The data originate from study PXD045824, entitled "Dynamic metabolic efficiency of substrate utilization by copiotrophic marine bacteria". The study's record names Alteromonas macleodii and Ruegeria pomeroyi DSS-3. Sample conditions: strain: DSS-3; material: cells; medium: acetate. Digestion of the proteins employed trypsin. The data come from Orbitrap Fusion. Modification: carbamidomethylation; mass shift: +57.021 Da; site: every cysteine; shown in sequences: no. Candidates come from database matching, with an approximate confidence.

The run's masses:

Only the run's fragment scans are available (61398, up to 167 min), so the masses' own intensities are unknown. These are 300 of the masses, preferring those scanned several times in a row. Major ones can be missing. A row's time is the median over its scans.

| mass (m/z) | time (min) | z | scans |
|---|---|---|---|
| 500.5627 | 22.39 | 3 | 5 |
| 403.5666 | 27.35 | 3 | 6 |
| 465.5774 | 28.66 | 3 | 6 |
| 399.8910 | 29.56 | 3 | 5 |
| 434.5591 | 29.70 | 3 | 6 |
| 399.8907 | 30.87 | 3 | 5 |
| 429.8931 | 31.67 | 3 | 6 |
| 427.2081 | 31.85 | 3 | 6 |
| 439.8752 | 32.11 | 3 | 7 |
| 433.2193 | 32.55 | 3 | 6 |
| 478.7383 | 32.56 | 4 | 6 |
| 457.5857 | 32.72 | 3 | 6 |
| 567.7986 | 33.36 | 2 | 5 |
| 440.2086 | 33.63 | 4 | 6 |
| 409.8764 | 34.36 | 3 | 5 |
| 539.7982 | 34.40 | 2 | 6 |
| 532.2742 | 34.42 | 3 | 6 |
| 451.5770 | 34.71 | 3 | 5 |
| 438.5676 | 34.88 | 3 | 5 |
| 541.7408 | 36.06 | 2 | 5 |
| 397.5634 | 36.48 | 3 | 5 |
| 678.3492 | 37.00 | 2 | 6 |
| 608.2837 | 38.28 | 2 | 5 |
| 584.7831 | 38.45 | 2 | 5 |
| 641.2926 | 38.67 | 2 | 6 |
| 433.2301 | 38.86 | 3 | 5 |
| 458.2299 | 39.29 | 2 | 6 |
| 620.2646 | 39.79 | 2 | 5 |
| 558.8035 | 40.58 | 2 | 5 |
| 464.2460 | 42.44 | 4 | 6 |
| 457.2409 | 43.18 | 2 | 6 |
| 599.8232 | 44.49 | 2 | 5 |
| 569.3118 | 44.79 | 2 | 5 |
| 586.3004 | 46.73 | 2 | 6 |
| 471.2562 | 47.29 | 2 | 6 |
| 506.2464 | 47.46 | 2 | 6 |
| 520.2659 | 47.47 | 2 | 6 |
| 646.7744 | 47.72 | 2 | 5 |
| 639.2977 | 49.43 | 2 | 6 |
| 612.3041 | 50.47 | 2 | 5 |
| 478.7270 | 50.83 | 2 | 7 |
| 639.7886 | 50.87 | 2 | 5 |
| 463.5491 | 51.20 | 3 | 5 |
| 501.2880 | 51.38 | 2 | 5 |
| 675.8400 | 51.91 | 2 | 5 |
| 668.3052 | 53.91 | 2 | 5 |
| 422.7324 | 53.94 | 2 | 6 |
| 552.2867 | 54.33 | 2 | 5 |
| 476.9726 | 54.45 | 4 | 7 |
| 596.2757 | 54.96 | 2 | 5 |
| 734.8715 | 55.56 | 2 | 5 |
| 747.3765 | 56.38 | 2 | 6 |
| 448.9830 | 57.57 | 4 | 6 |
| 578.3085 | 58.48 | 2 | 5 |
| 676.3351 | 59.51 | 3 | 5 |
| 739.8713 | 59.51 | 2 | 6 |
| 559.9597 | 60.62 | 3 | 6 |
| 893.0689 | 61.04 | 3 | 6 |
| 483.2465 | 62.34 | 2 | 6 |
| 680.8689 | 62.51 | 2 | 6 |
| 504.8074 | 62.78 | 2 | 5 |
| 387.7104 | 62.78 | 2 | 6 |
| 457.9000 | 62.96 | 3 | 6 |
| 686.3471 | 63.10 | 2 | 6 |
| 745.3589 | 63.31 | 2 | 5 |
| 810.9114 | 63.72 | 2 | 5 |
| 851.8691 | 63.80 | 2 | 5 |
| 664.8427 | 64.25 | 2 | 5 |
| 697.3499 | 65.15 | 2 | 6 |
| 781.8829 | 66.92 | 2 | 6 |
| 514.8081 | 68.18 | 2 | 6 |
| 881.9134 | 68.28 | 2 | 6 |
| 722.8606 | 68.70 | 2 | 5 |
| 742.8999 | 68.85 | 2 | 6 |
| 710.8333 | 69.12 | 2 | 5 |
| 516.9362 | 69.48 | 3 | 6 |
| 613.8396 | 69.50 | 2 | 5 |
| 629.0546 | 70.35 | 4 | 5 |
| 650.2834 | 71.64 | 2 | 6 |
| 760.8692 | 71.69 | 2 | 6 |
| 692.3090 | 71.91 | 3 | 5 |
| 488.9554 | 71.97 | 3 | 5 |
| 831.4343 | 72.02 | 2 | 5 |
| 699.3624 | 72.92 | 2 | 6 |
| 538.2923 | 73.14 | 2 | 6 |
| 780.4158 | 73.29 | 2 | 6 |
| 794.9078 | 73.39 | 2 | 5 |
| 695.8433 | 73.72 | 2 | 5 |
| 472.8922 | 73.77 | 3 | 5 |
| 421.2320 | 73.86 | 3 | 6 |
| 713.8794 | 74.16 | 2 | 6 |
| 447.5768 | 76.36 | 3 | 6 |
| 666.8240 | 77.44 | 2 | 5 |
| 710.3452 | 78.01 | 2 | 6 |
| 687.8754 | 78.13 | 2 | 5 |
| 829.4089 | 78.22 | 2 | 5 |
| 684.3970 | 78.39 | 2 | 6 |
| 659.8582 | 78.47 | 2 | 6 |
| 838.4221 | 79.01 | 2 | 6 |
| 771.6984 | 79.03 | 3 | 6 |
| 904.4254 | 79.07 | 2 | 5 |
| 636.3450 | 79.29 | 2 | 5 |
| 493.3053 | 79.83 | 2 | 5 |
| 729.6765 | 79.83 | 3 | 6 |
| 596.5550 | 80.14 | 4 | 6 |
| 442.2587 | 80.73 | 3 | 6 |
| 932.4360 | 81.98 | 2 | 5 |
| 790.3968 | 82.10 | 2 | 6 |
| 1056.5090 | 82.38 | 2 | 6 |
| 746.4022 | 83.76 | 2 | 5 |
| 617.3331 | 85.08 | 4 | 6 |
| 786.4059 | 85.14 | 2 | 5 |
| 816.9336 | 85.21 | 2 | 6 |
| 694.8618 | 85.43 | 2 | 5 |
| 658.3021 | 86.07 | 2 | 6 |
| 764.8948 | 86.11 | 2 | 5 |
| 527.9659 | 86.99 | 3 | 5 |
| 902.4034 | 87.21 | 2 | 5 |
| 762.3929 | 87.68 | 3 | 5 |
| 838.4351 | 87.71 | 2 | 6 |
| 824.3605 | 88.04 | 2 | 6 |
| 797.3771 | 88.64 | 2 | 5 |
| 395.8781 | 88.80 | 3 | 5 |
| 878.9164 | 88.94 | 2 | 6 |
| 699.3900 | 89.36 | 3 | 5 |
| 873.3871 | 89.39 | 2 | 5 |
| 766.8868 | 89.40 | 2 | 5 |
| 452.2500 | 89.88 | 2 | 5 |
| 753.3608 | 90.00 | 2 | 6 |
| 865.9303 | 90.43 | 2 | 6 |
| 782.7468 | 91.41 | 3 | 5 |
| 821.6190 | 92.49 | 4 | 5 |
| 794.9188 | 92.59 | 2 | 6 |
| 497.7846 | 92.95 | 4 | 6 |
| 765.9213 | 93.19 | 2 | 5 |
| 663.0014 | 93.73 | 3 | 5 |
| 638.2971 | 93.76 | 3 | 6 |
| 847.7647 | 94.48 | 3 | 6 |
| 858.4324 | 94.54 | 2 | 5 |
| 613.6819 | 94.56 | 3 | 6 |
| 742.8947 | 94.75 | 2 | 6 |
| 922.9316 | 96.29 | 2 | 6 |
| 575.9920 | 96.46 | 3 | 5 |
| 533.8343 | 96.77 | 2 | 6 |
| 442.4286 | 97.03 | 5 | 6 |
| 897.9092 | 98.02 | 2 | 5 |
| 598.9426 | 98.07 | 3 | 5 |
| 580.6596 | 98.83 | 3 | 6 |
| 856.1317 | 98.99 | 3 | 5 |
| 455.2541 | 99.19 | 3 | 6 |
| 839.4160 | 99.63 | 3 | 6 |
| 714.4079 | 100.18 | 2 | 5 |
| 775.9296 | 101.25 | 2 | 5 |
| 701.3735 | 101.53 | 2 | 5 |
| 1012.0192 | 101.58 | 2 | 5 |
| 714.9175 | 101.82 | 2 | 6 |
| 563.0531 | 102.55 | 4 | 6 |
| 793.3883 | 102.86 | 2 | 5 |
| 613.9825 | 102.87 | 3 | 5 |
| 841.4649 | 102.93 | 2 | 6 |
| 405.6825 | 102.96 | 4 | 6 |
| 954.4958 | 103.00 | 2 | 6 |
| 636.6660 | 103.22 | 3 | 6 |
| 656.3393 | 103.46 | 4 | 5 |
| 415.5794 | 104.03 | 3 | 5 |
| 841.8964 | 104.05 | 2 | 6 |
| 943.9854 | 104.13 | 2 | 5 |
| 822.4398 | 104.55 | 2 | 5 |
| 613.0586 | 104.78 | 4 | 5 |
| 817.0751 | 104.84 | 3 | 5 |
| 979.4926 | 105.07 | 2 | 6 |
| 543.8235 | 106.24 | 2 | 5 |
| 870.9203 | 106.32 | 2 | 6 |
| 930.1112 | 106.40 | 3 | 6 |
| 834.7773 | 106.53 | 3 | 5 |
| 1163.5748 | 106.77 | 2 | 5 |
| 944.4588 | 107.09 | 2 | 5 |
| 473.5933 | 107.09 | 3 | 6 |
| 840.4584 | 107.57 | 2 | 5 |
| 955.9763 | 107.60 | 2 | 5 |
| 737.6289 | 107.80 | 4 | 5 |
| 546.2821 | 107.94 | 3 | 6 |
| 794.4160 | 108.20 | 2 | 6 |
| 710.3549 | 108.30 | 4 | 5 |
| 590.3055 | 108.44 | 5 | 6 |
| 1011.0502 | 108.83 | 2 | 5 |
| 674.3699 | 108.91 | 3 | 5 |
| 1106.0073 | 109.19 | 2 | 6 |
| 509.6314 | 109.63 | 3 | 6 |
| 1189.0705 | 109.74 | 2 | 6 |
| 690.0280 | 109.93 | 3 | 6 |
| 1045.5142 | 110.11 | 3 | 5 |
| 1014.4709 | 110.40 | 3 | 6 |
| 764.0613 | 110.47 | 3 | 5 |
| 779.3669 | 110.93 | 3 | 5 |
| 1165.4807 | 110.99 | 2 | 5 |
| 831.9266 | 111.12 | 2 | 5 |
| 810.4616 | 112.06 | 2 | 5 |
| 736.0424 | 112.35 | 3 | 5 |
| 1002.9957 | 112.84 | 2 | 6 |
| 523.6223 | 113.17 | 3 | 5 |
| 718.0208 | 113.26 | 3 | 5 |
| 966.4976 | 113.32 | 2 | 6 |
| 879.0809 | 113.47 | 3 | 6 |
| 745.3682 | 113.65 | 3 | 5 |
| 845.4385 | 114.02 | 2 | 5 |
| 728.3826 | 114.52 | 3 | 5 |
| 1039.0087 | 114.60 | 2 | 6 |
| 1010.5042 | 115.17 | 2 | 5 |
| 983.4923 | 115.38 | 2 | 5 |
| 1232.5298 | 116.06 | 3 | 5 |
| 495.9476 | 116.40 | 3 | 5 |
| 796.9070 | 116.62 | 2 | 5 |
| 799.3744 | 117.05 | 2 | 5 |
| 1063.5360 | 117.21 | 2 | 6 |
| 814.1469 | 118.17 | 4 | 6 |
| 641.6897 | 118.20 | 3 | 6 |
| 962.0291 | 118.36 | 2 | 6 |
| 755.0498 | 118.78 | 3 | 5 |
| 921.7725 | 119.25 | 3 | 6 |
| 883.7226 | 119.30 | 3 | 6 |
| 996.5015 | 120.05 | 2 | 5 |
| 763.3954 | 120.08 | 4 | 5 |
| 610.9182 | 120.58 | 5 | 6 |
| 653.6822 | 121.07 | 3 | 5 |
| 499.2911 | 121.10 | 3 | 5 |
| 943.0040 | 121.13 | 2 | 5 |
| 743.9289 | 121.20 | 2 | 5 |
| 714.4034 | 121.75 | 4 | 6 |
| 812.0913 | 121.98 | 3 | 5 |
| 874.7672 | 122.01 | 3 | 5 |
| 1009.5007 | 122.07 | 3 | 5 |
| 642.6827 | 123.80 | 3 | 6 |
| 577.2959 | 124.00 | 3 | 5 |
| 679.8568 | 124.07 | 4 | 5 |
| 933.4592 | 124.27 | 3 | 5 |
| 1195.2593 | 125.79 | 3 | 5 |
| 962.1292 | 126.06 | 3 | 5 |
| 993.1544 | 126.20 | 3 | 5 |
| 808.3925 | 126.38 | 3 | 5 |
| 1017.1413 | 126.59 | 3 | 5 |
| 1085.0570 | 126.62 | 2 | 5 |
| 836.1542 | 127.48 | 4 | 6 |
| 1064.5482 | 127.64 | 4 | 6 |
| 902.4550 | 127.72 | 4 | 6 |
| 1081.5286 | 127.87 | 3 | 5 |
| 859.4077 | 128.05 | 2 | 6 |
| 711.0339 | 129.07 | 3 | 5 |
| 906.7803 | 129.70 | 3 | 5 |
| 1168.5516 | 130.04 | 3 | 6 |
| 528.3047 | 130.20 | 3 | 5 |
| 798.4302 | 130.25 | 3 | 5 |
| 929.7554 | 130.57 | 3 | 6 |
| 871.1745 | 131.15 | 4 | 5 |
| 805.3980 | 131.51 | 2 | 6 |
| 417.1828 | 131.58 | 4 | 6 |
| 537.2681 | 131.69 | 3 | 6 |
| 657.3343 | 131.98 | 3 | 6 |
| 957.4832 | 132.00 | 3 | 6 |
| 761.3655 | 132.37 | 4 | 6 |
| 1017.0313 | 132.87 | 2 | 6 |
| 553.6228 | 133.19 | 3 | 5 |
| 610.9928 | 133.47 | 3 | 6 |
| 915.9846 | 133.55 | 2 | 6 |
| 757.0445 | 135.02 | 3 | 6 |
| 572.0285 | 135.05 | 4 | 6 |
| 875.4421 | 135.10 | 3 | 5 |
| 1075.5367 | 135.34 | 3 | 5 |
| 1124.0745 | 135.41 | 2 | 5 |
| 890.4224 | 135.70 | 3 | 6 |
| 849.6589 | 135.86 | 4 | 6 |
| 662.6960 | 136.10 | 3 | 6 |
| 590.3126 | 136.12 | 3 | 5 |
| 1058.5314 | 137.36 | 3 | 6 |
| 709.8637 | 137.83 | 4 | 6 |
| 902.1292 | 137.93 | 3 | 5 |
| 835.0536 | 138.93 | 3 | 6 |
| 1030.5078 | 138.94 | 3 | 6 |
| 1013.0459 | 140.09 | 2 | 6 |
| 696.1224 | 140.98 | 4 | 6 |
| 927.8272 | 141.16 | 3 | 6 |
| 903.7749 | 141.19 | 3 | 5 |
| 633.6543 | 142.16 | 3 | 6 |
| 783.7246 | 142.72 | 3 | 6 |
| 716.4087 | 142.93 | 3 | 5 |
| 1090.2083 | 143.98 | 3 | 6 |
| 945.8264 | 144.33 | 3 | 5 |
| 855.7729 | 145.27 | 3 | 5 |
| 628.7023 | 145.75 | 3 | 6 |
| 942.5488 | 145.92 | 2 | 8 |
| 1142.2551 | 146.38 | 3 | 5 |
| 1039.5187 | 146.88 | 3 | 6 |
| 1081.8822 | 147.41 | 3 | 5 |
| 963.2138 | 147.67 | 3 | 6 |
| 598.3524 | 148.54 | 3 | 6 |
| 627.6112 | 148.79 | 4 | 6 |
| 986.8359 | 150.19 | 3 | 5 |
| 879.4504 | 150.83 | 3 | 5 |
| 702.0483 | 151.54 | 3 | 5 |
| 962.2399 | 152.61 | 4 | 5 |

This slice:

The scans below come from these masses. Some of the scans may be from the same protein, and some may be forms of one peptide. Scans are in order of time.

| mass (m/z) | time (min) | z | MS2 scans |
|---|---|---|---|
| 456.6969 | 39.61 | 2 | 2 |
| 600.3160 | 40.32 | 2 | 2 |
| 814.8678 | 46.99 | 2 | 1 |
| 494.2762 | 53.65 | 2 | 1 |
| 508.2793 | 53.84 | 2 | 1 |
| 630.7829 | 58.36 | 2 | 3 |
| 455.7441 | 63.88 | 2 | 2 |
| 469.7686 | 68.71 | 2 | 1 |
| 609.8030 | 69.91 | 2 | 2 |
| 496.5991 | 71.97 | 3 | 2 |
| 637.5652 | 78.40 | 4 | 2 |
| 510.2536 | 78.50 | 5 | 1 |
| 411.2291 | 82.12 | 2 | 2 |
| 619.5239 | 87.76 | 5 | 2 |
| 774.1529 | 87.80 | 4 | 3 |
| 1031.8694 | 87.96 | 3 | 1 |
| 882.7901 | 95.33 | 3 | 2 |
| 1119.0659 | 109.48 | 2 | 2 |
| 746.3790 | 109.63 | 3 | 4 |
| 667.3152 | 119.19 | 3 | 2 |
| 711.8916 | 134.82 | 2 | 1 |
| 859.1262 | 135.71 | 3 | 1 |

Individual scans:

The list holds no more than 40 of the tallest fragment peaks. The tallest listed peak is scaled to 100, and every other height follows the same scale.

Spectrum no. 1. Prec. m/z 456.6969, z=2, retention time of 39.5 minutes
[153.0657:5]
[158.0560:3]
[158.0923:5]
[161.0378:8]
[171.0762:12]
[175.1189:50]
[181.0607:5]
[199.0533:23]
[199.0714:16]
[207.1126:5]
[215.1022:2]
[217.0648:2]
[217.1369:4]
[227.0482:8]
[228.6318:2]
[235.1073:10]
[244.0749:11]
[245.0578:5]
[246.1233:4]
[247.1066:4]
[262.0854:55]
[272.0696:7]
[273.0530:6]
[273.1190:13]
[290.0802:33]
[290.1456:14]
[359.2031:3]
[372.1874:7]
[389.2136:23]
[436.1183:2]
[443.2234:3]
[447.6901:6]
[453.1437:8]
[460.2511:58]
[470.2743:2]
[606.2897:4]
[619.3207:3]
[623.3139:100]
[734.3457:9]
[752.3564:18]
Labelled peaks: 158.09 y1-NH3, 175.12 y1, 207.11 int. YA-CO, 215.10 int. VD, 235.11 int. YA, 262.09 a2, 272.07 b2-H2O, 273.12 y2-NH3, 290.08 b2, 290.15 y2, 372.19 y3-NH3, 389.21 y3, 443.22 y4-NH3, 447.69 precursor-H2O++, 453.14 b3, 460.25 y4, 606.29 y5-NH3, 623.31 y5, 734.35 y6-H2O, 752.36 y6
Best candidate: CEYAVDR
Match probability: 0.99

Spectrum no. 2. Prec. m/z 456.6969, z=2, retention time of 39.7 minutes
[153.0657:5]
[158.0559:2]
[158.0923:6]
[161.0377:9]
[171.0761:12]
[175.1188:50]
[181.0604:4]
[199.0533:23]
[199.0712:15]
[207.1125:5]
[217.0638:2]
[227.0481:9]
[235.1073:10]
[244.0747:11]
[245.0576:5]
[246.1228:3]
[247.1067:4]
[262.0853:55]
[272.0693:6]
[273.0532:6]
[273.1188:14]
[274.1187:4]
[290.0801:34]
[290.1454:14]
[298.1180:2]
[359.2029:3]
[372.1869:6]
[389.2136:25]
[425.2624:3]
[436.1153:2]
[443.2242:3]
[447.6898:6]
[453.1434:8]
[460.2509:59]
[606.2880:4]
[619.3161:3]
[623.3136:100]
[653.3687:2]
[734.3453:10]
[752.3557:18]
Same precursor as scan 1 and at about the same time. Recurring here: scan 1's b2, b3, y1, y2, y3, y4, y5 and y6.
Labelled peaks: 158.09 y1-NH3, 175.12 y1, 207.11 int. YA-CO, 235.11 int. YA, 262.09 a2, 272.07 b2-H2O, 273.12 y2-NH3, 290.08 b2, 290.15 y2, 372.19 y3-NH3, 389.21 y3, 443.22 y4-NH3, 447.69 precursor-H2O++, 453.14 b3, 460.25 y4, 606.29 y5-NH3, 623.31 y5, 734.35 y6-H2O, 752.36 y6
Best candidate: CEYAVDR
Match probability: 0.99

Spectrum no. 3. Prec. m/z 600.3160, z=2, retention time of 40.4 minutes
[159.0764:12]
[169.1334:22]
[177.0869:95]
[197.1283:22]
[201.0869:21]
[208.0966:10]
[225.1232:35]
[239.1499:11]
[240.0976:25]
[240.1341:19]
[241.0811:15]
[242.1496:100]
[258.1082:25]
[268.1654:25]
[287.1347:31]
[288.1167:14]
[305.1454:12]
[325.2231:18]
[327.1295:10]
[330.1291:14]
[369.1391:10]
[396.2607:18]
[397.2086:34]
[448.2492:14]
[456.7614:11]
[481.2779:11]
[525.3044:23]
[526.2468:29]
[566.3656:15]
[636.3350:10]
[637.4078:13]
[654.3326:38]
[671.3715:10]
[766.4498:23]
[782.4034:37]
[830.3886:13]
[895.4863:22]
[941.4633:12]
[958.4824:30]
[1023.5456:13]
Labelled peaks: 159.08 y2-H2O, 169.13 int. PV-CO, 177.09 y2, 197.13 int. PV, 201.09 int. AE, 225.12 b2-NH3, 240.10 int. EQ-H2O, 242.15 b2, 258.11 int. EQ, 268.17 int. PVA, 287.13 y3-H2O, 288.12 y3-NH3, 305.15 y3, 325.22 int. KPV, 330.13 int. AEE, 396.26 int. KPVA, 397.21 int. PVAE, 448.25 b8++, 526.25 int. PVAEE, 566.37 b5, 637.41 b6, 766.45 b7, 830.39 y8, 895.49 b8, 941.46 y9-NH3, 958.48 y9, 1023.55 b9
Best candidate: LQKPVAEEQSA
Match probability: 0.99

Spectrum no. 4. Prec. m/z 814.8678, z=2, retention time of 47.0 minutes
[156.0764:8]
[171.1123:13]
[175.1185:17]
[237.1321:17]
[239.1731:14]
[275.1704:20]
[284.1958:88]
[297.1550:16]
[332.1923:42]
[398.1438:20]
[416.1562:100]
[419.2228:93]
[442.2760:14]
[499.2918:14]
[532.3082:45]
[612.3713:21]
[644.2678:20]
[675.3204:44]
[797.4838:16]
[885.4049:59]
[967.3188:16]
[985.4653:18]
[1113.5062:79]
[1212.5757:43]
Labelled peaks: 171.11 int. VA, 175.12 y1, 237.13 int. HV, 398.14 b3-H2O, 416.16 b3, 644.27 b5, 675.32 y11++, 885.40 y7, 1113.51 y9, 1212.58 y10
Best candidate: YDHVEVACHEVNR isolated at M+1
Match probability: 0.99

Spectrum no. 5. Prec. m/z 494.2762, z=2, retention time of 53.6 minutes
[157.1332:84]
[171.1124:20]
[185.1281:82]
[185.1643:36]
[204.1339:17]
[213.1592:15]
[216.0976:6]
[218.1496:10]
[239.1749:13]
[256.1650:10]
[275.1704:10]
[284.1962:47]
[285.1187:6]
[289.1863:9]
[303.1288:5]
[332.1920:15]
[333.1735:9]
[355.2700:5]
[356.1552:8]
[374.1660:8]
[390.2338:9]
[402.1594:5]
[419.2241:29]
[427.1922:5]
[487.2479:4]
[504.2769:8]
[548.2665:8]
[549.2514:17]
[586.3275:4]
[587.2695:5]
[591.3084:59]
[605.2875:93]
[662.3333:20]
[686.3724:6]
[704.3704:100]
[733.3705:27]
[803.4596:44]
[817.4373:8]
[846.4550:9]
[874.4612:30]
Labelled peaks: 171.11 b2, 185.16 int. IV-CO, 204.13 y2, 213.16 int. IV, 216.10 int. SGA, 275.17 y3, 284.20 b3, 332.19 y4, 419.22 y5, 548.27 y6, 605.29 y7, 817.44 y9, 874.46 y10
Best candidate: LGIVGESGAGK
Match probability: 0.99
Probably mixed in: ALVLSNTAAK (2+, m/z 494.29): 185.13 b2, 218.15 y2, 289.19 y3, 390.23 y4, 504.28 y5, 591.31 y6, 803.46 y8

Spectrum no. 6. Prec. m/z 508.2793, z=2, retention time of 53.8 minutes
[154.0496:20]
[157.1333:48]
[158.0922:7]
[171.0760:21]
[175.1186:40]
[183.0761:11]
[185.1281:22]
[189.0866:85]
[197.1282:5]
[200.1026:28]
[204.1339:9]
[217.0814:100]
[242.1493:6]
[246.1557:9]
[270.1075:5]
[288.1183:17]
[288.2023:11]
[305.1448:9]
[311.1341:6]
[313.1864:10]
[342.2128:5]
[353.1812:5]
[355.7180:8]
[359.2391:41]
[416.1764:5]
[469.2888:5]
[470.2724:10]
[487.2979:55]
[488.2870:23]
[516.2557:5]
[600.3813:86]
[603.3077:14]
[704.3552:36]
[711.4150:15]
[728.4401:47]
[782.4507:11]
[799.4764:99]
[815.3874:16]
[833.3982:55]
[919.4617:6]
Labelled peaks: 157.13 int. AI-CO, 158.09 y1-NH3, 175.12 y1, 185.13 int. AI, 189.09 a2, 200.10 int. AQ, 217.08 b2, 242.15 int. QL, 270.11 b3-H2O, 288.12 b3, 288.20 y2, 313.19 int. AQL, 342.21 y3-NH3, 359.24 y3, 416.18 b4, 469.29 y4-H2O, 470.27 y4-NH3, 487.30 y4, 600.38 y5, 711.42 y6-NH3, 728.44 y6, 782.45 y7-NH3, 799.48 y7
Best candidate: SEAQLQAIR
Match probability: 0.99

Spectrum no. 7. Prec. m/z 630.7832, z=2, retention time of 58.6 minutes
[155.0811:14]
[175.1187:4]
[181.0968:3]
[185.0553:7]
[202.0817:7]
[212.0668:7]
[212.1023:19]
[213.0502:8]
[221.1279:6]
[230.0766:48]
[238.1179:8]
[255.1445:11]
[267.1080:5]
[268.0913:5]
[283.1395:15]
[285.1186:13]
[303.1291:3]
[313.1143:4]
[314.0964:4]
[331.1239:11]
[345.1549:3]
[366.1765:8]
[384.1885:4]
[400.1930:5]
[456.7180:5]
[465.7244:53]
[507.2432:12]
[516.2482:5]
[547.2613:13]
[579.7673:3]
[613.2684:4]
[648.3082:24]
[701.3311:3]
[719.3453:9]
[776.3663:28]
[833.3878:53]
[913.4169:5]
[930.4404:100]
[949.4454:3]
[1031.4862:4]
Labelled peaks: 155.08 int. PG, 175.12 y1, 303.13 a3, 313.11 b3-H2O, 314.10 b3-NH3, 331.12 b3, 456.72 y8-H2O++, 465.72 y8++, 776.37 y6, 833.39 y7, 913.42 y8-NH3, 930.44 y8
Best candidate: QSDPGDTTHFR
Match probability: 0.90

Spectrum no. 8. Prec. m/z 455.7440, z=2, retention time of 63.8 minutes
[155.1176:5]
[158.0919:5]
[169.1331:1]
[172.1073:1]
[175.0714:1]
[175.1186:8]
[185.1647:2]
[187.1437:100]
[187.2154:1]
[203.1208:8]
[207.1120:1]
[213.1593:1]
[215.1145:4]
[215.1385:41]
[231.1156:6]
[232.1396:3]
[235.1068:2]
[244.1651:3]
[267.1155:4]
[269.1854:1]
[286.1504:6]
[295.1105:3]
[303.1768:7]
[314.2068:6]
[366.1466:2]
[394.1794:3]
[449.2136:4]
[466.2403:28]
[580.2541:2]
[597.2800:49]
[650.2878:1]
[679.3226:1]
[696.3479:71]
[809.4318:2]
Labelled peaks: 158.09 y1-NH3, 175.12 y1, 185.16 int. LV-CO, 187.14 a2, 203.12 int. VM-CO, 207.11 int. YA-CO, 213.16 int. LV, 215.11 y2-NH3, 215.14 b2, 231.12 int. VM, 232.14 y2, 235.11 int. YA, 267.12 int. MY-CO, 286.15 y3-NH3, 295.11 int. MY, 303.18 y3, 314.21 b3, 366.15 int. MYA, 394.18 int. VMY, 449.21 y4-NH3, 466.24 y4, 580.25 y5-NH3, 597.28 y5, 679.32 y6-NH3, 696.35 y6, 809.43 y7
Best candidate: TLVMYAGR
Match probability: 0.99

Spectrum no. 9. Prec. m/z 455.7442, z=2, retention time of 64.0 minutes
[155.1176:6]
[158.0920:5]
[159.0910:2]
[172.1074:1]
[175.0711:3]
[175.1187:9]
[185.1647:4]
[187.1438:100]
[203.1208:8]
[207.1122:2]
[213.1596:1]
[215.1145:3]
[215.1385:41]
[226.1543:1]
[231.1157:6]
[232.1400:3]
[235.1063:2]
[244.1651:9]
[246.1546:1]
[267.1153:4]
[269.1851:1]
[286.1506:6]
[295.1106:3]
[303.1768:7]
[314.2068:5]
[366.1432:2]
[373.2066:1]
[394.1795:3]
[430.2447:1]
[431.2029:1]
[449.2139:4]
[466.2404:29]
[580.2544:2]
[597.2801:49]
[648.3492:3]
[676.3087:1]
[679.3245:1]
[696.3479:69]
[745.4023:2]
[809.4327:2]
The same precursor as scan 8 and at about the same time. The peaks in common include that scan's b3, y1, y2, y3, y4, y5, y6 and y7.
Labelled peaks: 158.09 y1-NH3, 175.12 y1, 185.16 int. LV-CO, 187.14 a2, 203.12 int. VM-CO, 207.11 int. YA-CO, 213.16 int. LV, 215.11 y2-NH3, 215.14 b2, 231.12 int. VM, 232.14 y2, 235.11 int. YA, 267.12 int. MY-CO, 286.15 y3-NH3, 295.11 int. MY, 303.18 y3, 314.21 b3, 394.18 int. VMY, 449.21 y4-NH3, 466.24 y4, 580.25 y5-NH3, 597.28 y5, 679.32 y6-NH3, 696.35 y6, 809.43 y7
Best candidate: TLVMYAGR
Match probability: 0.99

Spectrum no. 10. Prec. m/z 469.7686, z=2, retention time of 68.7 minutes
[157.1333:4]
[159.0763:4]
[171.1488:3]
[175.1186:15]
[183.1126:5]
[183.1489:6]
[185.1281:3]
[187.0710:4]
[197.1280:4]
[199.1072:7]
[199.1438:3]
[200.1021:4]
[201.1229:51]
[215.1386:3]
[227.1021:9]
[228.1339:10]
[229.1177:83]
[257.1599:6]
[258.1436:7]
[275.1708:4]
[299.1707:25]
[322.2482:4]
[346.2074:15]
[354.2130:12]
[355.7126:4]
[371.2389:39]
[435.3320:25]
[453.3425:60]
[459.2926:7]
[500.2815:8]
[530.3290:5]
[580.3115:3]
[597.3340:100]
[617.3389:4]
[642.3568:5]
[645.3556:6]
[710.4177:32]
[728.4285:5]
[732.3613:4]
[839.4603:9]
Labelled peaks: 175.12 y1, 197.13 int. PV, 199.11 int. PE-CO, 201.12 a2, 227.10 int. PE, 229.12 b2, 257.16 y2-NH3, 299.17 y5++, 354.21 y3-NH3, 355.71 y6++, 371.24 y3, 500.28 y4, 580.31 y5-NH3, 597.33 y5, 710.42 y6, 839.46 y7
Best candidate: VELPEPVR
Match probability: 0.99

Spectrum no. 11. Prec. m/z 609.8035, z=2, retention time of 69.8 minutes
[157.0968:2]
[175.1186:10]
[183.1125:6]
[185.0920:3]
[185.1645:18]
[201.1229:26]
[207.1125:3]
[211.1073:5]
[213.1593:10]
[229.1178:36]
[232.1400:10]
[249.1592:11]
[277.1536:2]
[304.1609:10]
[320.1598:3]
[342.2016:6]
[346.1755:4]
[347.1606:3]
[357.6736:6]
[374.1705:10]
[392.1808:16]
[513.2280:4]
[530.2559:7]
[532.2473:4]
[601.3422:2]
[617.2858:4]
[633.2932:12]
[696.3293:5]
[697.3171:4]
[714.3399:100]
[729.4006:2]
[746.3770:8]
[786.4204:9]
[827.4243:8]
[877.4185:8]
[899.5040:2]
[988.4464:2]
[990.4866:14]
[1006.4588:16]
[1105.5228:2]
Labelled peaks: 157.10 int. PS-CO, 175.12 y1, 185.09 int. PS, 201.12 a2, 211.11 b2-H2O, 229.12 b2, 249.16 int. YI-CO, 277.15 int. YI, 304.16 y2, 357.67 y6++, 374.17 b3-H2O, 392.18 b3, 513.23 y4-NH3, 530.26 y4, 617.29 y5, 696.33 y6-H2O, 697.32 y6-NH3, 714.34 y6, 827.42 y7, 990.49 y8
Best candidate: EVYIPSPEER
Match probability: 0.99
Probably mixed in: IVEMLTNADGR (2+, m/z 609.81): 213.16 b2, 232.14 y2, 342.20 b3, 532.25 y5, 633.29 y6, 746.38 y7, 877.42 y8, 1006.46 y9, 1105.52 y10

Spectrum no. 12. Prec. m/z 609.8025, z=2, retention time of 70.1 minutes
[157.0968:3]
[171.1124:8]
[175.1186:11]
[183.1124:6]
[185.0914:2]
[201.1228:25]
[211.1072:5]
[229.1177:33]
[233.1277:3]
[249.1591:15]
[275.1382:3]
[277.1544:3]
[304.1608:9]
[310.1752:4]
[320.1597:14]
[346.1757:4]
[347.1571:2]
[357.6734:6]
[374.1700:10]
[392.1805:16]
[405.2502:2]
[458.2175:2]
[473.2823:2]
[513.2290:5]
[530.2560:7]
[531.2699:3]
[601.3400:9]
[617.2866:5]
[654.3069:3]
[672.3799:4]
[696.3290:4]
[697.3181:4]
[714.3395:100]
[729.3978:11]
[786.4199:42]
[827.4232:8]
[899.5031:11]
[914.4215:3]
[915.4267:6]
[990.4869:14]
Same precursor as scan 11 and at about the same time. Shared peaks include scan 11's y1, y2, y4, y5, y6, y6++, y7 and y8.
Labelled peaks: 157.10 int. PS-CO, 175.12 y1, 185.09 int. PS, 201.12 a2, 211.11 b2-H2O, 229.12 b2, 249.16 int. YI-CO, 277.15 int. YI, 304.16 y2, 357.67 y6++, 374.17 b3-H2O, 392.18 b3, 513.23 y4-NH3, 530.26 y4, 617.29 y5, 696.33 y6-H2O, 697.32 y6-NH3, 714.34 y6, 827.42 y7, 990.49 y8
Best candidate: EVYIPSPEER
Match probability: 0.99

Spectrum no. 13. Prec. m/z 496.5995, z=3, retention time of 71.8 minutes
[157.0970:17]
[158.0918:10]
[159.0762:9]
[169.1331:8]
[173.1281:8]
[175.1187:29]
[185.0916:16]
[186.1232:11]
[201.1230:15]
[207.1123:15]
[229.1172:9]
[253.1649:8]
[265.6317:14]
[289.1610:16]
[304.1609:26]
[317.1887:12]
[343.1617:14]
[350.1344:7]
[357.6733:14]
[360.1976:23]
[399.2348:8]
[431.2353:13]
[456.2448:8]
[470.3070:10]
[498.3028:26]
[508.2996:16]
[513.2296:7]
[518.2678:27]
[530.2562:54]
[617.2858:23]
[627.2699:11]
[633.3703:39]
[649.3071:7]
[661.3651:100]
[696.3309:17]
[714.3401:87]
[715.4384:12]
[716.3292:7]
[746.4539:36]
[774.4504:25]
Compared with scan 11, the neutral mass is about 269.18 Da heavier. Shared peaks include scan 11's y1, y2, y4, y5, y6 and y6++. Shifted by that mass: that scan's b2 to 498.30 (b4 here), b3 to 661.37 (b5 here).
Labelled peaks: 157.10 int. PS-CO, 158.09 y1-NH3, 175.12 y1, 185.09 int. PS, 201.12 int. EV-CO, 229.12 int. EV, 253.16 b2-NH3, 265.63 y4++, 304.16 y2, 357.67 y6++, 399.23 b3, 470.31 a4, 498.30 b4, 513.23 y4-NH3, 530.26 y4, 617.29 y5, 633.37 a5, 661.37 b5, 696.33 y6-H2O, 714.34 y6, 746.45 a6, 774.45 b6
Best candidate: LREVYIPSPEER
Match probability: 0.99

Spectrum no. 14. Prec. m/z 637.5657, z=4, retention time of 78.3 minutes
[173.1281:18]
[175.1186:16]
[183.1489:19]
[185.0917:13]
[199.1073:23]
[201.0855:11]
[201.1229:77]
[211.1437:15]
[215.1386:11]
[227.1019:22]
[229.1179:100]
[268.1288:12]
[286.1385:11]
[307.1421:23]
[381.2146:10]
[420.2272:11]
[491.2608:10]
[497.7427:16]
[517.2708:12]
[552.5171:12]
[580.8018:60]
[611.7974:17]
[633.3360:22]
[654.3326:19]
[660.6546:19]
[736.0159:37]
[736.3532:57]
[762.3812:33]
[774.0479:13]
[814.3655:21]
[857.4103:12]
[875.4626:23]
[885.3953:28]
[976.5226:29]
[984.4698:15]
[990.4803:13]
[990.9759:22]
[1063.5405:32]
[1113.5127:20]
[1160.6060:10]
Labelled peaks: 175.12 y1, 201.12 a2, 229.12 b2, 517.27 y4, 654.33 y5, 660.65 y16+++, 736.02 y18+++, 736.35 y18+++ iso1, 814.37 y6, 885.40 y7, 984.47 y8, 990.48 y16++, 990.98 y16++ iso1, 1113.51 y9
Best candidate: VELPEPVRYDHVEVACHEVNR
Match probability: 0.99
Probably mixed in: IPSTIEAAALCK (2+, m/z 637.34): 211.14 b2, 307.14 y2, 420.23 y3, 491.26 y4, 633.34 y6, 762.38 y7, 875.46 y8, 1063.54 y10

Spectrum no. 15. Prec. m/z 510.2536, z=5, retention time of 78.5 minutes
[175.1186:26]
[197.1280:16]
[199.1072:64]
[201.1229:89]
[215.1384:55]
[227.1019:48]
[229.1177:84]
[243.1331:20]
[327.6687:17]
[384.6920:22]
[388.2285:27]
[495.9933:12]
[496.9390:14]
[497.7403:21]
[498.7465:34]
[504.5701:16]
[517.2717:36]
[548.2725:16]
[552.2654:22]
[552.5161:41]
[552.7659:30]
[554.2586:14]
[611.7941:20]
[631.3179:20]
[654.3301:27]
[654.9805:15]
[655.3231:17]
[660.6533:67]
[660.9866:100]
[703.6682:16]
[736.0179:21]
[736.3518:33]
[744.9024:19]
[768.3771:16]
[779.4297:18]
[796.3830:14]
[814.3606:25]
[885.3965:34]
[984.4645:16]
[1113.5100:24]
The same neutral mass as scan 14, in a different charge state and at about the same time. Recurring here: scan 14's y4, y5, y6, y7, y8, y9, y16+++ and y18+++.
Labelled peaks: 175.12 y1, 197.13 int. PV, 199.11 int. PE-CO, 201.12 a2, 215.14 int. EL-CO, 227.10 int. PE, 229.12 b2, 243.13 int. EL, 327.67 y5++, 388.23 y3, 517.27 y4, 631.32 int. PVRYD, 654.33 y5, 660.65 y16+++, 660.99 y16+++ iso1, 703.67 y17+++, 736.02 y18+++, 736.35 y18+++ iso1, 768.38 int. PVRYDH, 814.36 y6, 885.40 y7, 984.46 y8, 1113.51 y9
Best candidate: VELPEPVRYDHVEVACHEVNR
Match probability: 0.99

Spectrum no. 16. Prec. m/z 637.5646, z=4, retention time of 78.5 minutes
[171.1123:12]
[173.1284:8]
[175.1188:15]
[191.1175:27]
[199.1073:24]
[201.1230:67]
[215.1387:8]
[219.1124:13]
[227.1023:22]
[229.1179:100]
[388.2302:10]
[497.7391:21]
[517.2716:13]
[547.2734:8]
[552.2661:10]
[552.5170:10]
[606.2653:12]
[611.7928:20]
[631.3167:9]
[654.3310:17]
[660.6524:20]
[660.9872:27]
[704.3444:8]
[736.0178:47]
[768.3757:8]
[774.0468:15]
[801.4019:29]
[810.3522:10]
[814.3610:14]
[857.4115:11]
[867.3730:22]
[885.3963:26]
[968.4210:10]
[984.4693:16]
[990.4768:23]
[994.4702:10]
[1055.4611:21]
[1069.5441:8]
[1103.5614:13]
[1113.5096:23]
The same neutral mass as scan 15, in a different charge state and at about the same time. Recurring here: that scan's y4, y5, y6, y7, y8, y9, y16+++ and y18+++.
Labelled peaks: 171.11 int. VA, 175.12 y1, 199.11 int. PE-CO, 201.12 a2, 227.10 int. PE, 229.12 b2, 388.23 y3, 517.27 y4, 552.27 y18++++, 552.52 y18++++ iso1, 631.32 int. PVRYD, 654.33 y5, 660.65 y16+++, 660.99 y16+++ iso1, 736.02 y18+++, 768.38 int. PVRYDH, 814.36 y6, 885.40 y7, 984.47 y8, 990.48 y16++, 1113.51 y9
Best candidate: VELPEPVRYDHVEVACHEVNR
Match probability: 0.99
Probably mixed in: AFSTGGFADMNR (2+, m/z 637.28): 219.11 b2, 606.27 y5, 810.35 y7, 867.37 y8, 968.42 y9, 1055.46 y10

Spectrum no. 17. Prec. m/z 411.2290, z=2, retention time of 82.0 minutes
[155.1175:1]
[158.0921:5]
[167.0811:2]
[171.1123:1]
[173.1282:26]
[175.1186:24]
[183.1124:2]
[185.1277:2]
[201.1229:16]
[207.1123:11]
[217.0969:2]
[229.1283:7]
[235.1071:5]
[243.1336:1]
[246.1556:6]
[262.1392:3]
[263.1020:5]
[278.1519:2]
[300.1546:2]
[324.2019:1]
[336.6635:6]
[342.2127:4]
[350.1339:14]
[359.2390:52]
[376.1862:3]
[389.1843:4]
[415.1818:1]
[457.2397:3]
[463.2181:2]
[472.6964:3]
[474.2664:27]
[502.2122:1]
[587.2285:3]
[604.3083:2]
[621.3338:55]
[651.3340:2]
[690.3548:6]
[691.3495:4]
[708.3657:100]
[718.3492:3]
Labelled peaks: 158.09 y1-NH3, 173.13 a2, 175.12 y1, 183.11 b2-H2O, 185.13 int. LA, 201.12 b2, 207.11 int. SF-CO, 217.10 int. SF-H2O, 229.13 y2-NH3, 235.11 int. SF, 246.16 y2, 263.10 int. FD, 300.15 int. DLA, 342.21 y3-NH3, 350.13 int. SFD, 359.24 y3, 376.19 int. FDL, 457.24 y4-NH3, 463.22 b4, 474.27 y4, 604.31 y5-NH3, 621.33 y5, 690.35 y6-H2O, 708.37 y6
Best candidate: ISFDLAR
Match probability: 0.99

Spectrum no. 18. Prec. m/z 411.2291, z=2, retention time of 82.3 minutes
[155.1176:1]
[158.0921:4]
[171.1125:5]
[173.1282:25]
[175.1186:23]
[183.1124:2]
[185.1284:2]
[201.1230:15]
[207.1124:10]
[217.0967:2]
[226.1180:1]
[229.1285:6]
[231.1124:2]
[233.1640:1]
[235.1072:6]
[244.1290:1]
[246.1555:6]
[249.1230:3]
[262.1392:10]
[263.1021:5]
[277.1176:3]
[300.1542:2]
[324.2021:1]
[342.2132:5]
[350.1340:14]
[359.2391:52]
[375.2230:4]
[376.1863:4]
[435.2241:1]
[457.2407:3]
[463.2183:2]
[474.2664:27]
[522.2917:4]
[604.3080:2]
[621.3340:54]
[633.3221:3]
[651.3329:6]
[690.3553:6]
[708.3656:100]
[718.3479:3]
The same precursor as scan 17 and at about the same time. The peaks in common include scan 17's b2, b4, y1, y2, y3, y4, y5 and y6.
Labelled peaks: 158.09 y1-NH3, 173.13 a2, 175.12 y1, 183.11 b2-H2O, 185.13 int. LA, 201.12 b2, 207.11 int. SF-CO, 217.10 int. SF-H2O, 229.13 y2-NH3, 235.11 int. SF, 246.16 y2, 263.10 int. FD, 300.15 int. DLA, 342.21 y3-NH3, 350.13 int. SFD, 359.24 y3, 376.19 int. FDL, 435.22 a4, 457.24 y4-NH3, 463.22 b4, 474.27 y4, 604.31 y5-NH3, 621.33 y5, 690.36 y6-H2O, 708.37 y6
Best candidate: ISFDLAR
Match probability: 0.99

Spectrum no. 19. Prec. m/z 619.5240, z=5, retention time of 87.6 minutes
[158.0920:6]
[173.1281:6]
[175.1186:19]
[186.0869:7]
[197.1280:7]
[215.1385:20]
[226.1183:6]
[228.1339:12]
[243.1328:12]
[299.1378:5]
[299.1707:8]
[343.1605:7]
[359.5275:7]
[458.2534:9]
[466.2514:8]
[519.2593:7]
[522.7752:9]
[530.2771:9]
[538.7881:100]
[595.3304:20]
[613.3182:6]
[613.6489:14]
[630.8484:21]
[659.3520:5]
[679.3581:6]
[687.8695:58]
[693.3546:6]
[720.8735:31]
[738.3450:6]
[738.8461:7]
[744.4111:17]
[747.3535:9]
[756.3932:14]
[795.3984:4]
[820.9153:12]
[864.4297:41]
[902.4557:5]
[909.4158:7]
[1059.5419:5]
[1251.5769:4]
Labelled peaks: 158.09 y1-NH3, 175.12 y1, 186.09 int. QG, 215.14 a2, 226.12 int. PQ, 228.13 int. IN, 243.13 b2, 299.17 int. QGL, 343.16 int. IND, 359.53 y9+++, 466.25 y4, 530.28 y9-NH3++, 538.79 y9++, 595.33 y10++, 630.85 y11++, 679.36 y12-NH3++, 687.87 y12++, 738.35 b13-H2O++, 738.85 b13-NH3++, 744.41 y13++, 747.35 b13++, 1059.54 y9-NH3
Best candidate: EIINDPQHPYTQGLINALPQQTRPGHR
Match probability: 0.90

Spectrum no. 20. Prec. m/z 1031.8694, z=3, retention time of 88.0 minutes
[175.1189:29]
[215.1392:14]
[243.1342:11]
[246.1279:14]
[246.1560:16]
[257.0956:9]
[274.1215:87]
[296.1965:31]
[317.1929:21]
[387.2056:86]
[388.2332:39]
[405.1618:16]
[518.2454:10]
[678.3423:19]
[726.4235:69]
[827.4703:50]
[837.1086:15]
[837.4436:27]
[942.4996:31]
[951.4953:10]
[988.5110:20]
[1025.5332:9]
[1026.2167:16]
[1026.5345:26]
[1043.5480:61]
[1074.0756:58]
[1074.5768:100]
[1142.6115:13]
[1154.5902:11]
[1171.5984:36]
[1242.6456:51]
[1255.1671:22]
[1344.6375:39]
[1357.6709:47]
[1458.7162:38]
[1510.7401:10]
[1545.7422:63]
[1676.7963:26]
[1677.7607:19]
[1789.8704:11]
Labelled peaks: 175.12 y1, 215.14 a2, 243.13 b2, 1074.08 y19++, 1074.58 y19++ iso1, 1142.61 y20++, 1255.17 y22++
Best candidate: EIINDPQHPYTQGLINALPQQTRPGHR
Match probability: 0.60
Alternative assignments: something else (0.40)
Probably mixed in: LCLMSTDAQTDTPQIAAAR (2+, m/z 1032.00): 246.16 y2, 274.12 b2, 317.19 y3, 387.21 b3, 388.23 y4, 518.25 b4, 726.42 y7, 827.47 y8, 942.50 y9, 1043.55 y10, 1242.65 y12, 1357.67 y13, 1458.72 y14, 1545.74 y15, 1676.80 y16, 1789.87 y17

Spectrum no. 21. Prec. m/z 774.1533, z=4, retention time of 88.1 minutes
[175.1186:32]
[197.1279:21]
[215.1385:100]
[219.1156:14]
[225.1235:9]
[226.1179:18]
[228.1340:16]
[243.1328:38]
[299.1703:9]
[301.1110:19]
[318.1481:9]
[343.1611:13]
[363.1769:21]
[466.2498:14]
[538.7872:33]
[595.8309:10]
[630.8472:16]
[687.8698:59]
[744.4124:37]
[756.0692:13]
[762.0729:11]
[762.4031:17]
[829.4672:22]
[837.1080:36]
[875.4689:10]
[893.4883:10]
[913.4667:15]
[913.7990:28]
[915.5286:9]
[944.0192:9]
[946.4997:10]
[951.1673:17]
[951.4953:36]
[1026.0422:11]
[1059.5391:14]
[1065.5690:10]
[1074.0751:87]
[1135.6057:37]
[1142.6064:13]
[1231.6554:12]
Same neutral mass as scan 19, at another charge and at about the same time. Recurring here: scan 19's b2, y1, y4, y9++, y11++, y12++ and y13++.
Labelled peaks: 175.12 y1, 215.14 a2, 225.12 b2-H2O, 226.12 int. PQ, 228.13 int. IN, 243.13 b2, 299.17 int. QGL, 343.16 int. IND, 363.18 int. PQH, 466.25 y4, 538.79 y9++, 630.85 y11++, 687.87 y12++, 744.41 y13++, 762.07 y20+++, 762.40 y20+++ iso1, 829.47 y15++, 837.11 y22+++, 893.49 y16++, 913.47 y24+++, 913.80 y24+++ iso1, 944.02 y17++, 951.17 y25+++, 951.50 y25+++ iso1, 1059.54 y9-NH3, 1065.57 y19-NH3++, 1074.08 y19++, 1142.61 y20++
Best candidate: EIINDPQHPYTQGLINALPQQTRPGHR
Match probability: 0.99

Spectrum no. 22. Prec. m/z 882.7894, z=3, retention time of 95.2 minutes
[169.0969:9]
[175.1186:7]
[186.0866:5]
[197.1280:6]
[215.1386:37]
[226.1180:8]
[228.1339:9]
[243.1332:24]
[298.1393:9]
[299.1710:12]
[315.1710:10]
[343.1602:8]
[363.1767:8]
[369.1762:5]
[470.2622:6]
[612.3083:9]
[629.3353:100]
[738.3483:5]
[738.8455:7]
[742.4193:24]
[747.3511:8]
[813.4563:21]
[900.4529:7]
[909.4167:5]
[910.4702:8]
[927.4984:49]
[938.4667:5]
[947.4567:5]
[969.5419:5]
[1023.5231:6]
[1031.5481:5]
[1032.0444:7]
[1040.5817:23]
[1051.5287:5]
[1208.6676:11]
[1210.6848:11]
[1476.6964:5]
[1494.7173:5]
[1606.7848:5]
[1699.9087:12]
Compared with scan 19, the neutral mass is about 447.24 Da lighter. Shared peaks include that scan's b2, b13++ and y1. Moved by the same mass, divided by the ion's charge: scan 19's y9++ to 315.17 (y5++ here).
Labelled peaks: 175.12 y1, 186.09 int. QG, 215.14 a2, 226.12 int. PQ, 228.13 int. IN, 243.13 b2, 299.17 int. QGL, 315.17 y5++, 343.16 int. IND, 363.18 int. PQH, 470.26 b4, 612.31 y5-NH3, 629.34 y5, 738.35 b13-H2O++, 738.85 b13-NH3++, 742.42 y6, 747.35 b13++, 813.46 y7, 910.47 y8-NH3, 927.50 y8, 947.46 b8, 1031.55 y18++, 1032.04 y18++ iso1, 1040.58 y9, 1210.68 y11, 1606.78 b14, 1699.91 y15
Best candidate: EIINDPQHPYTQGLINALPQQTR
Match probability: 0.99

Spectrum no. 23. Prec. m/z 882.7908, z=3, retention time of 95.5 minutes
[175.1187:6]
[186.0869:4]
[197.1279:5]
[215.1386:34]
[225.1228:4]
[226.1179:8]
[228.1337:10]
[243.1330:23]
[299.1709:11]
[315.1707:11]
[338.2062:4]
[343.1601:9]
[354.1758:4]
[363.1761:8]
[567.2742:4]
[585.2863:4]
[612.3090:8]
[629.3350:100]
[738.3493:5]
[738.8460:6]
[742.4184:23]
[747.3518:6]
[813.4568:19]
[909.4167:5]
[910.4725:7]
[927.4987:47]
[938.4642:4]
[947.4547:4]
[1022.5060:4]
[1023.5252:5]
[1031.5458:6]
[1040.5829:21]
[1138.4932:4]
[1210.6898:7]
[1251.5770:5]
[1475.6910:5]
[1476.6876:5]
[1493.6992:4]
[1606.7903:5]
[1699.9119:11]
Same precursor as scan 22 and at about the same time. Recurring here: scan 22's y5++, y6, y7, y8, y9, y11, y15 and y18++.
Labelled peaks: 175.12 y1, 186.09 int. QG, 215.14 a2, 225.12 b2-H2O, 226.12 int. PQ, 228.13 int. IN, 243.13 b2, 299.17 int. QGL, 315.17 y5++, 338.21 b3-H2O, 343.16 int. IND, 354.18 int. PQQ, 363.18 int. PQH, 567.27 b5-H2O, 585.29 b5, 612.31 y5-NH3, 629.34 y5, 738.35 b13-H2O++, 738.85 b13-NH3++, 742.42 y6, 747.35 b13++, 813.46 y7, 910.47 y8-NH3, 927.50 y8, 947.45 b8, 1031.55 y18++, 1040.58 y9, 1210.69 y11, 1475.69 b13-H2O, 1476.69 b13-H2O iso1, 1493.70 b13, 1606.79 b14, 1699.91 y15
Best candidate: EIINDPQHPYTQGLINALPQQTR
Match probability: 0.99

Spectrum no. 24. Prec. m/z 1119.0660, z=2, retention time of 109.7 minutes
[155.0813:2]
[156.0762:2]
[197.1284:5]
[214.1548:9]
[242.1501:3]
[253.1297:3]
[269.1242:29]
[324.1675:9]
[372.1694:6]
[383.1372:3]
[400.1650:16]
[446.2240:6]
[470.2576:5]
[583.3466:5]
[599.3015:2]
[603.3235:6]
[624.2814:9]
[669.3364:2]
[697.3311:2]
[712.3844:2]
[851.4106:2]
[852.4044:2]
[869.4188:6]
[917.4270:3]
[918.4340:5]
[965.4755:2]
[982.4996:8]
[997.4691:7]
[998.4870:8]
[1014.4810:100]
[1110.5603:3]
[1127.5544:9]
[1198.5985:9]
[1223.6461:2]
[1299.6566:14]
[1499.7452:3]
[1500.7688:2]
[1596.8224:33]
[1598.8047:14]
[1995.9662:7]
Labelled peaks: 155.08 int. PG, 214.15 a2, 242.15 b2, 269.12 int. PGN, 400.17 int. PGNM, 470.26 int. PSLTA, 583.35 int. PSLTAI, 603.32 y5, 624.28 b6-NH3, 917.43 y8, 997.47 y9-NH3, 998.49 y19++, 1014.48 y9, 1110.56 b11, 1127.55 y10, 1198.60 y11, 1223.65 b12, 1299.66 y12, 1499.75 y14, 1596.82 y15, 1995.97 y19
Best candidate: QIPGNMPSLTAIPPGCPFSPR
Match probability: 0.90

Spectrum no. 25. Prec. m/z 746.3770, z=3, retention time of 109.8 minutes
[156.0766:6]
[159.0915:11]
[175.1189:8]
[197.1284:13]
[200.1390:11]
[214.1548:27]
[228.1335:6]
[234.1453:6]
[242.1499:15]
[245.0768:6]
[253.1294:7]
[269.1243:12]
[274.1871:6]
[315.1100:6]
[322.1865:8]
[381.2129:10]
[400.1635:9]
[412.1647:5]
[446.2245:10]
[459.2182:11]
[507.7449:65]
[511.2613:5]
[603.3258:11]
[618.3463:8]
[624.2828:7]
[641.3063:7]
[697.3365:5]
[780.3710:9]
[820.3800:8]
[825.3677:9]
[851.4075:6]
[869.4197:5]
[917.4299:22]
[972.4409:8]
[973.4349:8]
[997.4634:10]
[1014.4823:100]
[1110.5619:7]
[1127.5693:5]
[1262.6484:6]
The same neutral mass as scan 24, in a different charge state and at about the same time. Shared peaks include scan 24's b2, b11, y5, y8, y9 and y10.
Labelled peaks: 175.12 y1, 214.15 a2, 242.15 b2, 269.12 int. PGN, 315.11 int. PGC, 400.16 int. PGNM, 412.16 int. PPGC, 459.22 y8++, 507.74 y9++, 603.33 y5, 624.28 b6-NH3, 641.31 b6, 820.38 y7, 917.43 y8, 997.46 y9-NH3, 1014.48 y9, 1110.56 b11, 1127.57 y10
Best candidate: QIPGNMPSLTAIPPGCPFSPR
Match probability: 0.90

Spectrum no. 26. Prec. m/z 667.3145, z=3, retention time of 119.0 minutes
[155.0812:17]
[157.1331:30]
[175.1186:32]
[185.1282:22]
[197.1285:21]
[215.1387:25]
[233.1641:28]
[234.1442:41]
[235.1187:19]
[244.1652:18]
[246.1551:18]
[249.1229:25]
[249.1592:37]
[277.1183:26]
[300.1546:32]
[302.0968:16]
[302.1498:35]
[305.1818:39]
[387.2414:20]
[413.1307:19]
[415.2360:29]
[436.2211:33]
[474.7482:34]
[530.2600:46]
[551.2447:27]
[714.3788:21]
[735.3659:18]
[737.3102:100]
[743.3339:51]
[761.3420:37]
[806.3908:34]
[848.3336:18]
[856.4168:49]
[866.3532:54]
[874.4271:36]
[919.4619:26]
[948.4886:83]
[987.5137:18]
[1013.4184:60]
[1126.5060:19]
Labelled peaks: 155.08 b2, 234.14 y2, 249.12 int. FE-CO, 277.12 int. FE, 302.10 int. GED, 302.15 b3, 305.18 y3, 387.24 a4, 415.24 b4, 436.22 y4, 530.26 b5, 551.24 y5, 737.31 y7, 743.33 b8-H2O, 761.34 b8, 848.33 y8-H2O, 856.42 b9-H2O, 866.35 y8, 874.43 b9, 987.51 b10, 1013.42 y9, 1126.51 y10
Best candidate: PGFIDSGSILFEGEDMASK
Match probability: 0.99

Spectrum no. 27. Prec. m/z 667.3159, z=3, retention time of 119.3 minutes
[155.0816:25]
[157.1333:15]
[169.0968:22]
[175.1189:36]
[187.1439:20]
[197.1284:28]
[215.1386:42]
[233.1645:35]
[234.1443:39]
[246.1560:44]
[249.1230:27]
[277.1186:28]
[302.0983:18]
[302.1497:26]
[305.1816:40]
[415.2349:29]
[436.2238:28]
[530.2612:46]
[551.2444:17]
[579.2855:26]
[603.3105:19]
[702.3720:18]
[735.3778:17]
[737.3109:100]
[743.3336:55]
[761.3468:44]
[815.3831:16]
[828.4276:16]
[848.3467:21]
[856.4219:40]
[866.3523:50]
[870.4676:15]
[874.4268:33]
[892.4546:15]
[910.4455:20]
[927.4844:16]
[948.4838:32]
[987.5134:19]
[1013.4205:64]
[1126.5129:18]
Same precursor as scan 26 and at about the same time. Recurring here: scan 26's y2, y3, y4, y5, y7, y8, y9 and y10.
Labelled peaks: 155.08 b2, 234.14 y2, 249.12 int. FE-CO, 277.12 int. FE, 302.10 int. GED, 302.15 b3, 305.18 y3, 415.23 b4, 436.22 y4, 530.26 b5, 551.24 y5, 737.31 y7, 743.33 b8-H2O, 761.35 b8, 848.35 y8-H2O, 856.42 b9-H2O, 866.35 y8, 874.43 b9, 987.51 b10, 1013.42 y9, 1126.51 y10
Best candidate: PGFIDSGSILFEGEDMASK
Match probability: 0.99

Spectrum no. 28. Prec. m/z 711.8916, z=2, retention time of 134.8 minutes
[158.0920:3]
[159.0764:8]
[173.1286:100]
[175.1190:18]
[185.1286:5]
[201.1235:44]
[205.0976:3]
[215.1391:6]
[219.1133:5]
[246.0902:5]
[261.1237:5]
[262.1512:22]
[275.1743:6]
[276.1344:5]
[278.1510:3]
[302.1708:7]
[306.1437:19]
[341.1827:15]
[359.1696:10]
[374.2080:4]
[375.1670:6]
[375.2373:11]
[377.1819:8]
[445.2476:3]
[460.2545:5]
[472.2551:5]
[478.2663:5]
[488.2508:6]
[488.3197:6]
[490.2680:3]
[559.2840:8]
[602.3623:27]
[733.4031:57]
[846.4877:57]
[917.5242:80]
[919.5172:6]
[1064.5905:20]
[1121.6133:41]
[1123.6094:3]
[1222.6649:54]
Labelled peaks: 158.09 y1-NH3, 159.08 int. TG, 173.13 a2, 175.12 y1, 185.13 int. AL, 201.12 b2, 205.10 int. GF, 215.14 int. IT, 219.11 int. FA, 246.09 int. MN, 262.15 y2, 276.13 int. GFA, 302.17 b3, 306.14 int. TGF, 341.18 b4-H2O, 375.24 y3, 377.18 int. TGFA, 488.25 b5-H2O, 488.32 y4, 559.28 b6-H2O, 602.36 y5, 733.40 y6, 846.49 y7, 917.52 y8, 1064.59 y9, 1121.61 y10, 1222.66 y11
Best candidate: SITGFALMNLLSR
Match probability: 0.99

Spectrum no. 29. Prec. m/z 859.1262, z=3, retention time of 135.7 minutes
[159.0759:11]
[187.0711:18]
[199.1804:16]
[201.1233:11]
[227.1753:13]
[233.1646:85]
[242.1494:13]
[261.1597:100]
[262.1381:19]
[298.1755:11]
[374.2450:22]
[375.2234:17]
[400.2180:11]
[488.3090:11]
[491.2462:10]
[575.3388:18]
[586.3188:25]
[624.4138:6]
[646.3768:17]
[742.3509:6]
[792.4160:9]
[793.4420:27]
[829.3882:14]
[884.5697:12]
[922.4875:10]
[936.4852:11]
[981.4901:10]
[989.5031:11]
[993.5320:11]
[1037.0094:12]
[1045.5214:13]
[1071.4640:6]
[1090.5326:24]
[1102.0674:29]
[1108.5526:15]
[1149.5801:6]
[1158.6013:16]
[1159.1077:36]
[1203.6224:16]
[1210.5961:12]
Labelled peaks: no assignments
Best candidate: none found

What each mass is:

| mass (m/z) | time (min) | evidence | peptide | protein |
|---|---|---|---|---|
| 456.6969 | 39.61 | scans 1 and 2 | CEYAVDR | Oligopeptide/dipeptide ABC transporter, ATP-binding protein (Q5LLY8) |
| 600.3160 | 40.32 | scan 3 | LQKPVAEEQSA | Oligopeptide/dipeptide ABC transporter, ATP-binding protein (Q5LLY8) |
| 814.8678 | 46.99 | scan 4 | YDHVEVACHEVNR isolated at M+1 | Oligopeptide/dipeptide ABC transporter, ATP-binding protein (Q5LLY8) |
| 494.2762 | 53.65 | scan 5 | LGIVGESGAGK | Oligopeptide/dipeptide ABC transporter, ATP-binding protein (Q5LLY8) |
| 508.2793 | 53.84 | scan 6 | SEAQLQAIR | Oligopeptide/dipeptide ABC transporter, ATP-binding protein (Q5LLY8) |
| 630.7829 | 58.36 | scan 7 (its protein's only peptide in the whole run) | QSDPGDTTHFR | Alanine glycine permease (A0A126Q305) (rests on one peptide) |
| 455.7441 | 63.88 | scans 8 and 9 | TLVMYAGR | Oligopeptide/dipeptide ABC transporter, ATP-binding protein (Q5LLY8) |
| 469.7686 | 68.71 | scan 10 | VELPEPVR | Oligopeptide/dipeptide ABC transporter, ATP-binding protein (Q5LLY8) |
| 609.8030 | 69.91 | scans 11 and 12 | EVYIPSPEER | Oligopeptide/dipeptide ABC transporter, ATP-binding protein (Q5LLY8) |
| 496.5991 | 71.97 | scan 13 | LREVYIPSPEER | Oligopeptide/dipeptide ABC transporter, ATP-binding protein (Q5LLY8) |
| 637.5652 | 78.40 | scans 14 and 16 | VELPEPVRYDHVEVACHEVNR | Oligopeptide/dipeptide ABC transporter, ATP-binding protein (Q5LLY8) |
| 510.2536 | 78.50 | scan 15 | VELPEPVRYDHVEVACHEVNR | Oligopeptide/dipeptide ABC transporter, ATP-binding protein (Q5LLY8) |
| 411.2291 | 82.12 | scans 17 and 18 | ISFDLAR | Oligopeptide/dipeptide ABC transporter, ATP-binding protein (Q5LLY8) |
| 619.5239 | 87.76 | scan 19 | EIINDPQHPYTQGLINALPQQTRPGHR | Oligopeptide/dipeptide ABC transporter, ATP-binding protein (Q5LLY8) |
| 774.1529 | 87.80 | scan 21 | EIINDPQHPYTQGLINALPQQTRPGHR | Oligopeptide/dipeptide ABC transporter, ATP-binding protein (Q5LLY8) |
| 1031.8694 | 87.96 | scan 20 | EIINDPQHPYTQGLINALPQQTRPGHR (uncertain) | Oligopeptide/dipeptide ABC transporter, ATP-binding protein (Q5LLY8), if the peptide is right |
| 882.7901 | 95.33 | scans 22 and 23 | EIINDPQHPYTQGLINALPQQTR | Oligopeptide/dipeptide ABC transporter, ATP-binding protein (Q5LLY8) |
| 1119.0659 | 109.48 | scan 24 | QIPGNMPSLTAIPPGCPFSPR | Oligopeptide/dipeptide ABC transporter, ATP-binding protein (Q5LLY8) |
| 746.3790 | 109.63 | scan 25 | QIPGNMPSLTAIPPGCPFSPR | Oligopeptide/dipeptide ABC transporter, ATP-binding protein (Q5LLY8) |
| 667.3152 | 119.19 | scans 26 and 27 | PGFIDSGSILFEGEDMASK | Oligopeptide/dipeptide ABC transporter, ATP-binding protein (Q5LLY8) |
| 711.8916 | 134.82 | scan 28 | SITGFALMNLLSR | Oligopeptide/dipeptide ABC transporter, ATP-binding protein (Q5LLY8) |
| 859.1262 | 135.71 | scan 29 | unknown | - |

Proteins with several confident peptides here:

- Scans 1, 2, 3, 4, 5, 6, 8, 9, 10, 11, 12, 13, 14, 15, 16, 17, 18, 19, 21, 22, 23, 24, 25, 26, 27 and 28: 16 peptides of Oligopeptide/dipeptide ABC transporter, ATP-binding protein (SPO3777, Q5LLY8). These scans cover residues 38-44, 48-99, 147-158, 236-243, 252-278, 281-308 and 311-342 of its 342 residues. Scan 20 may belong here too.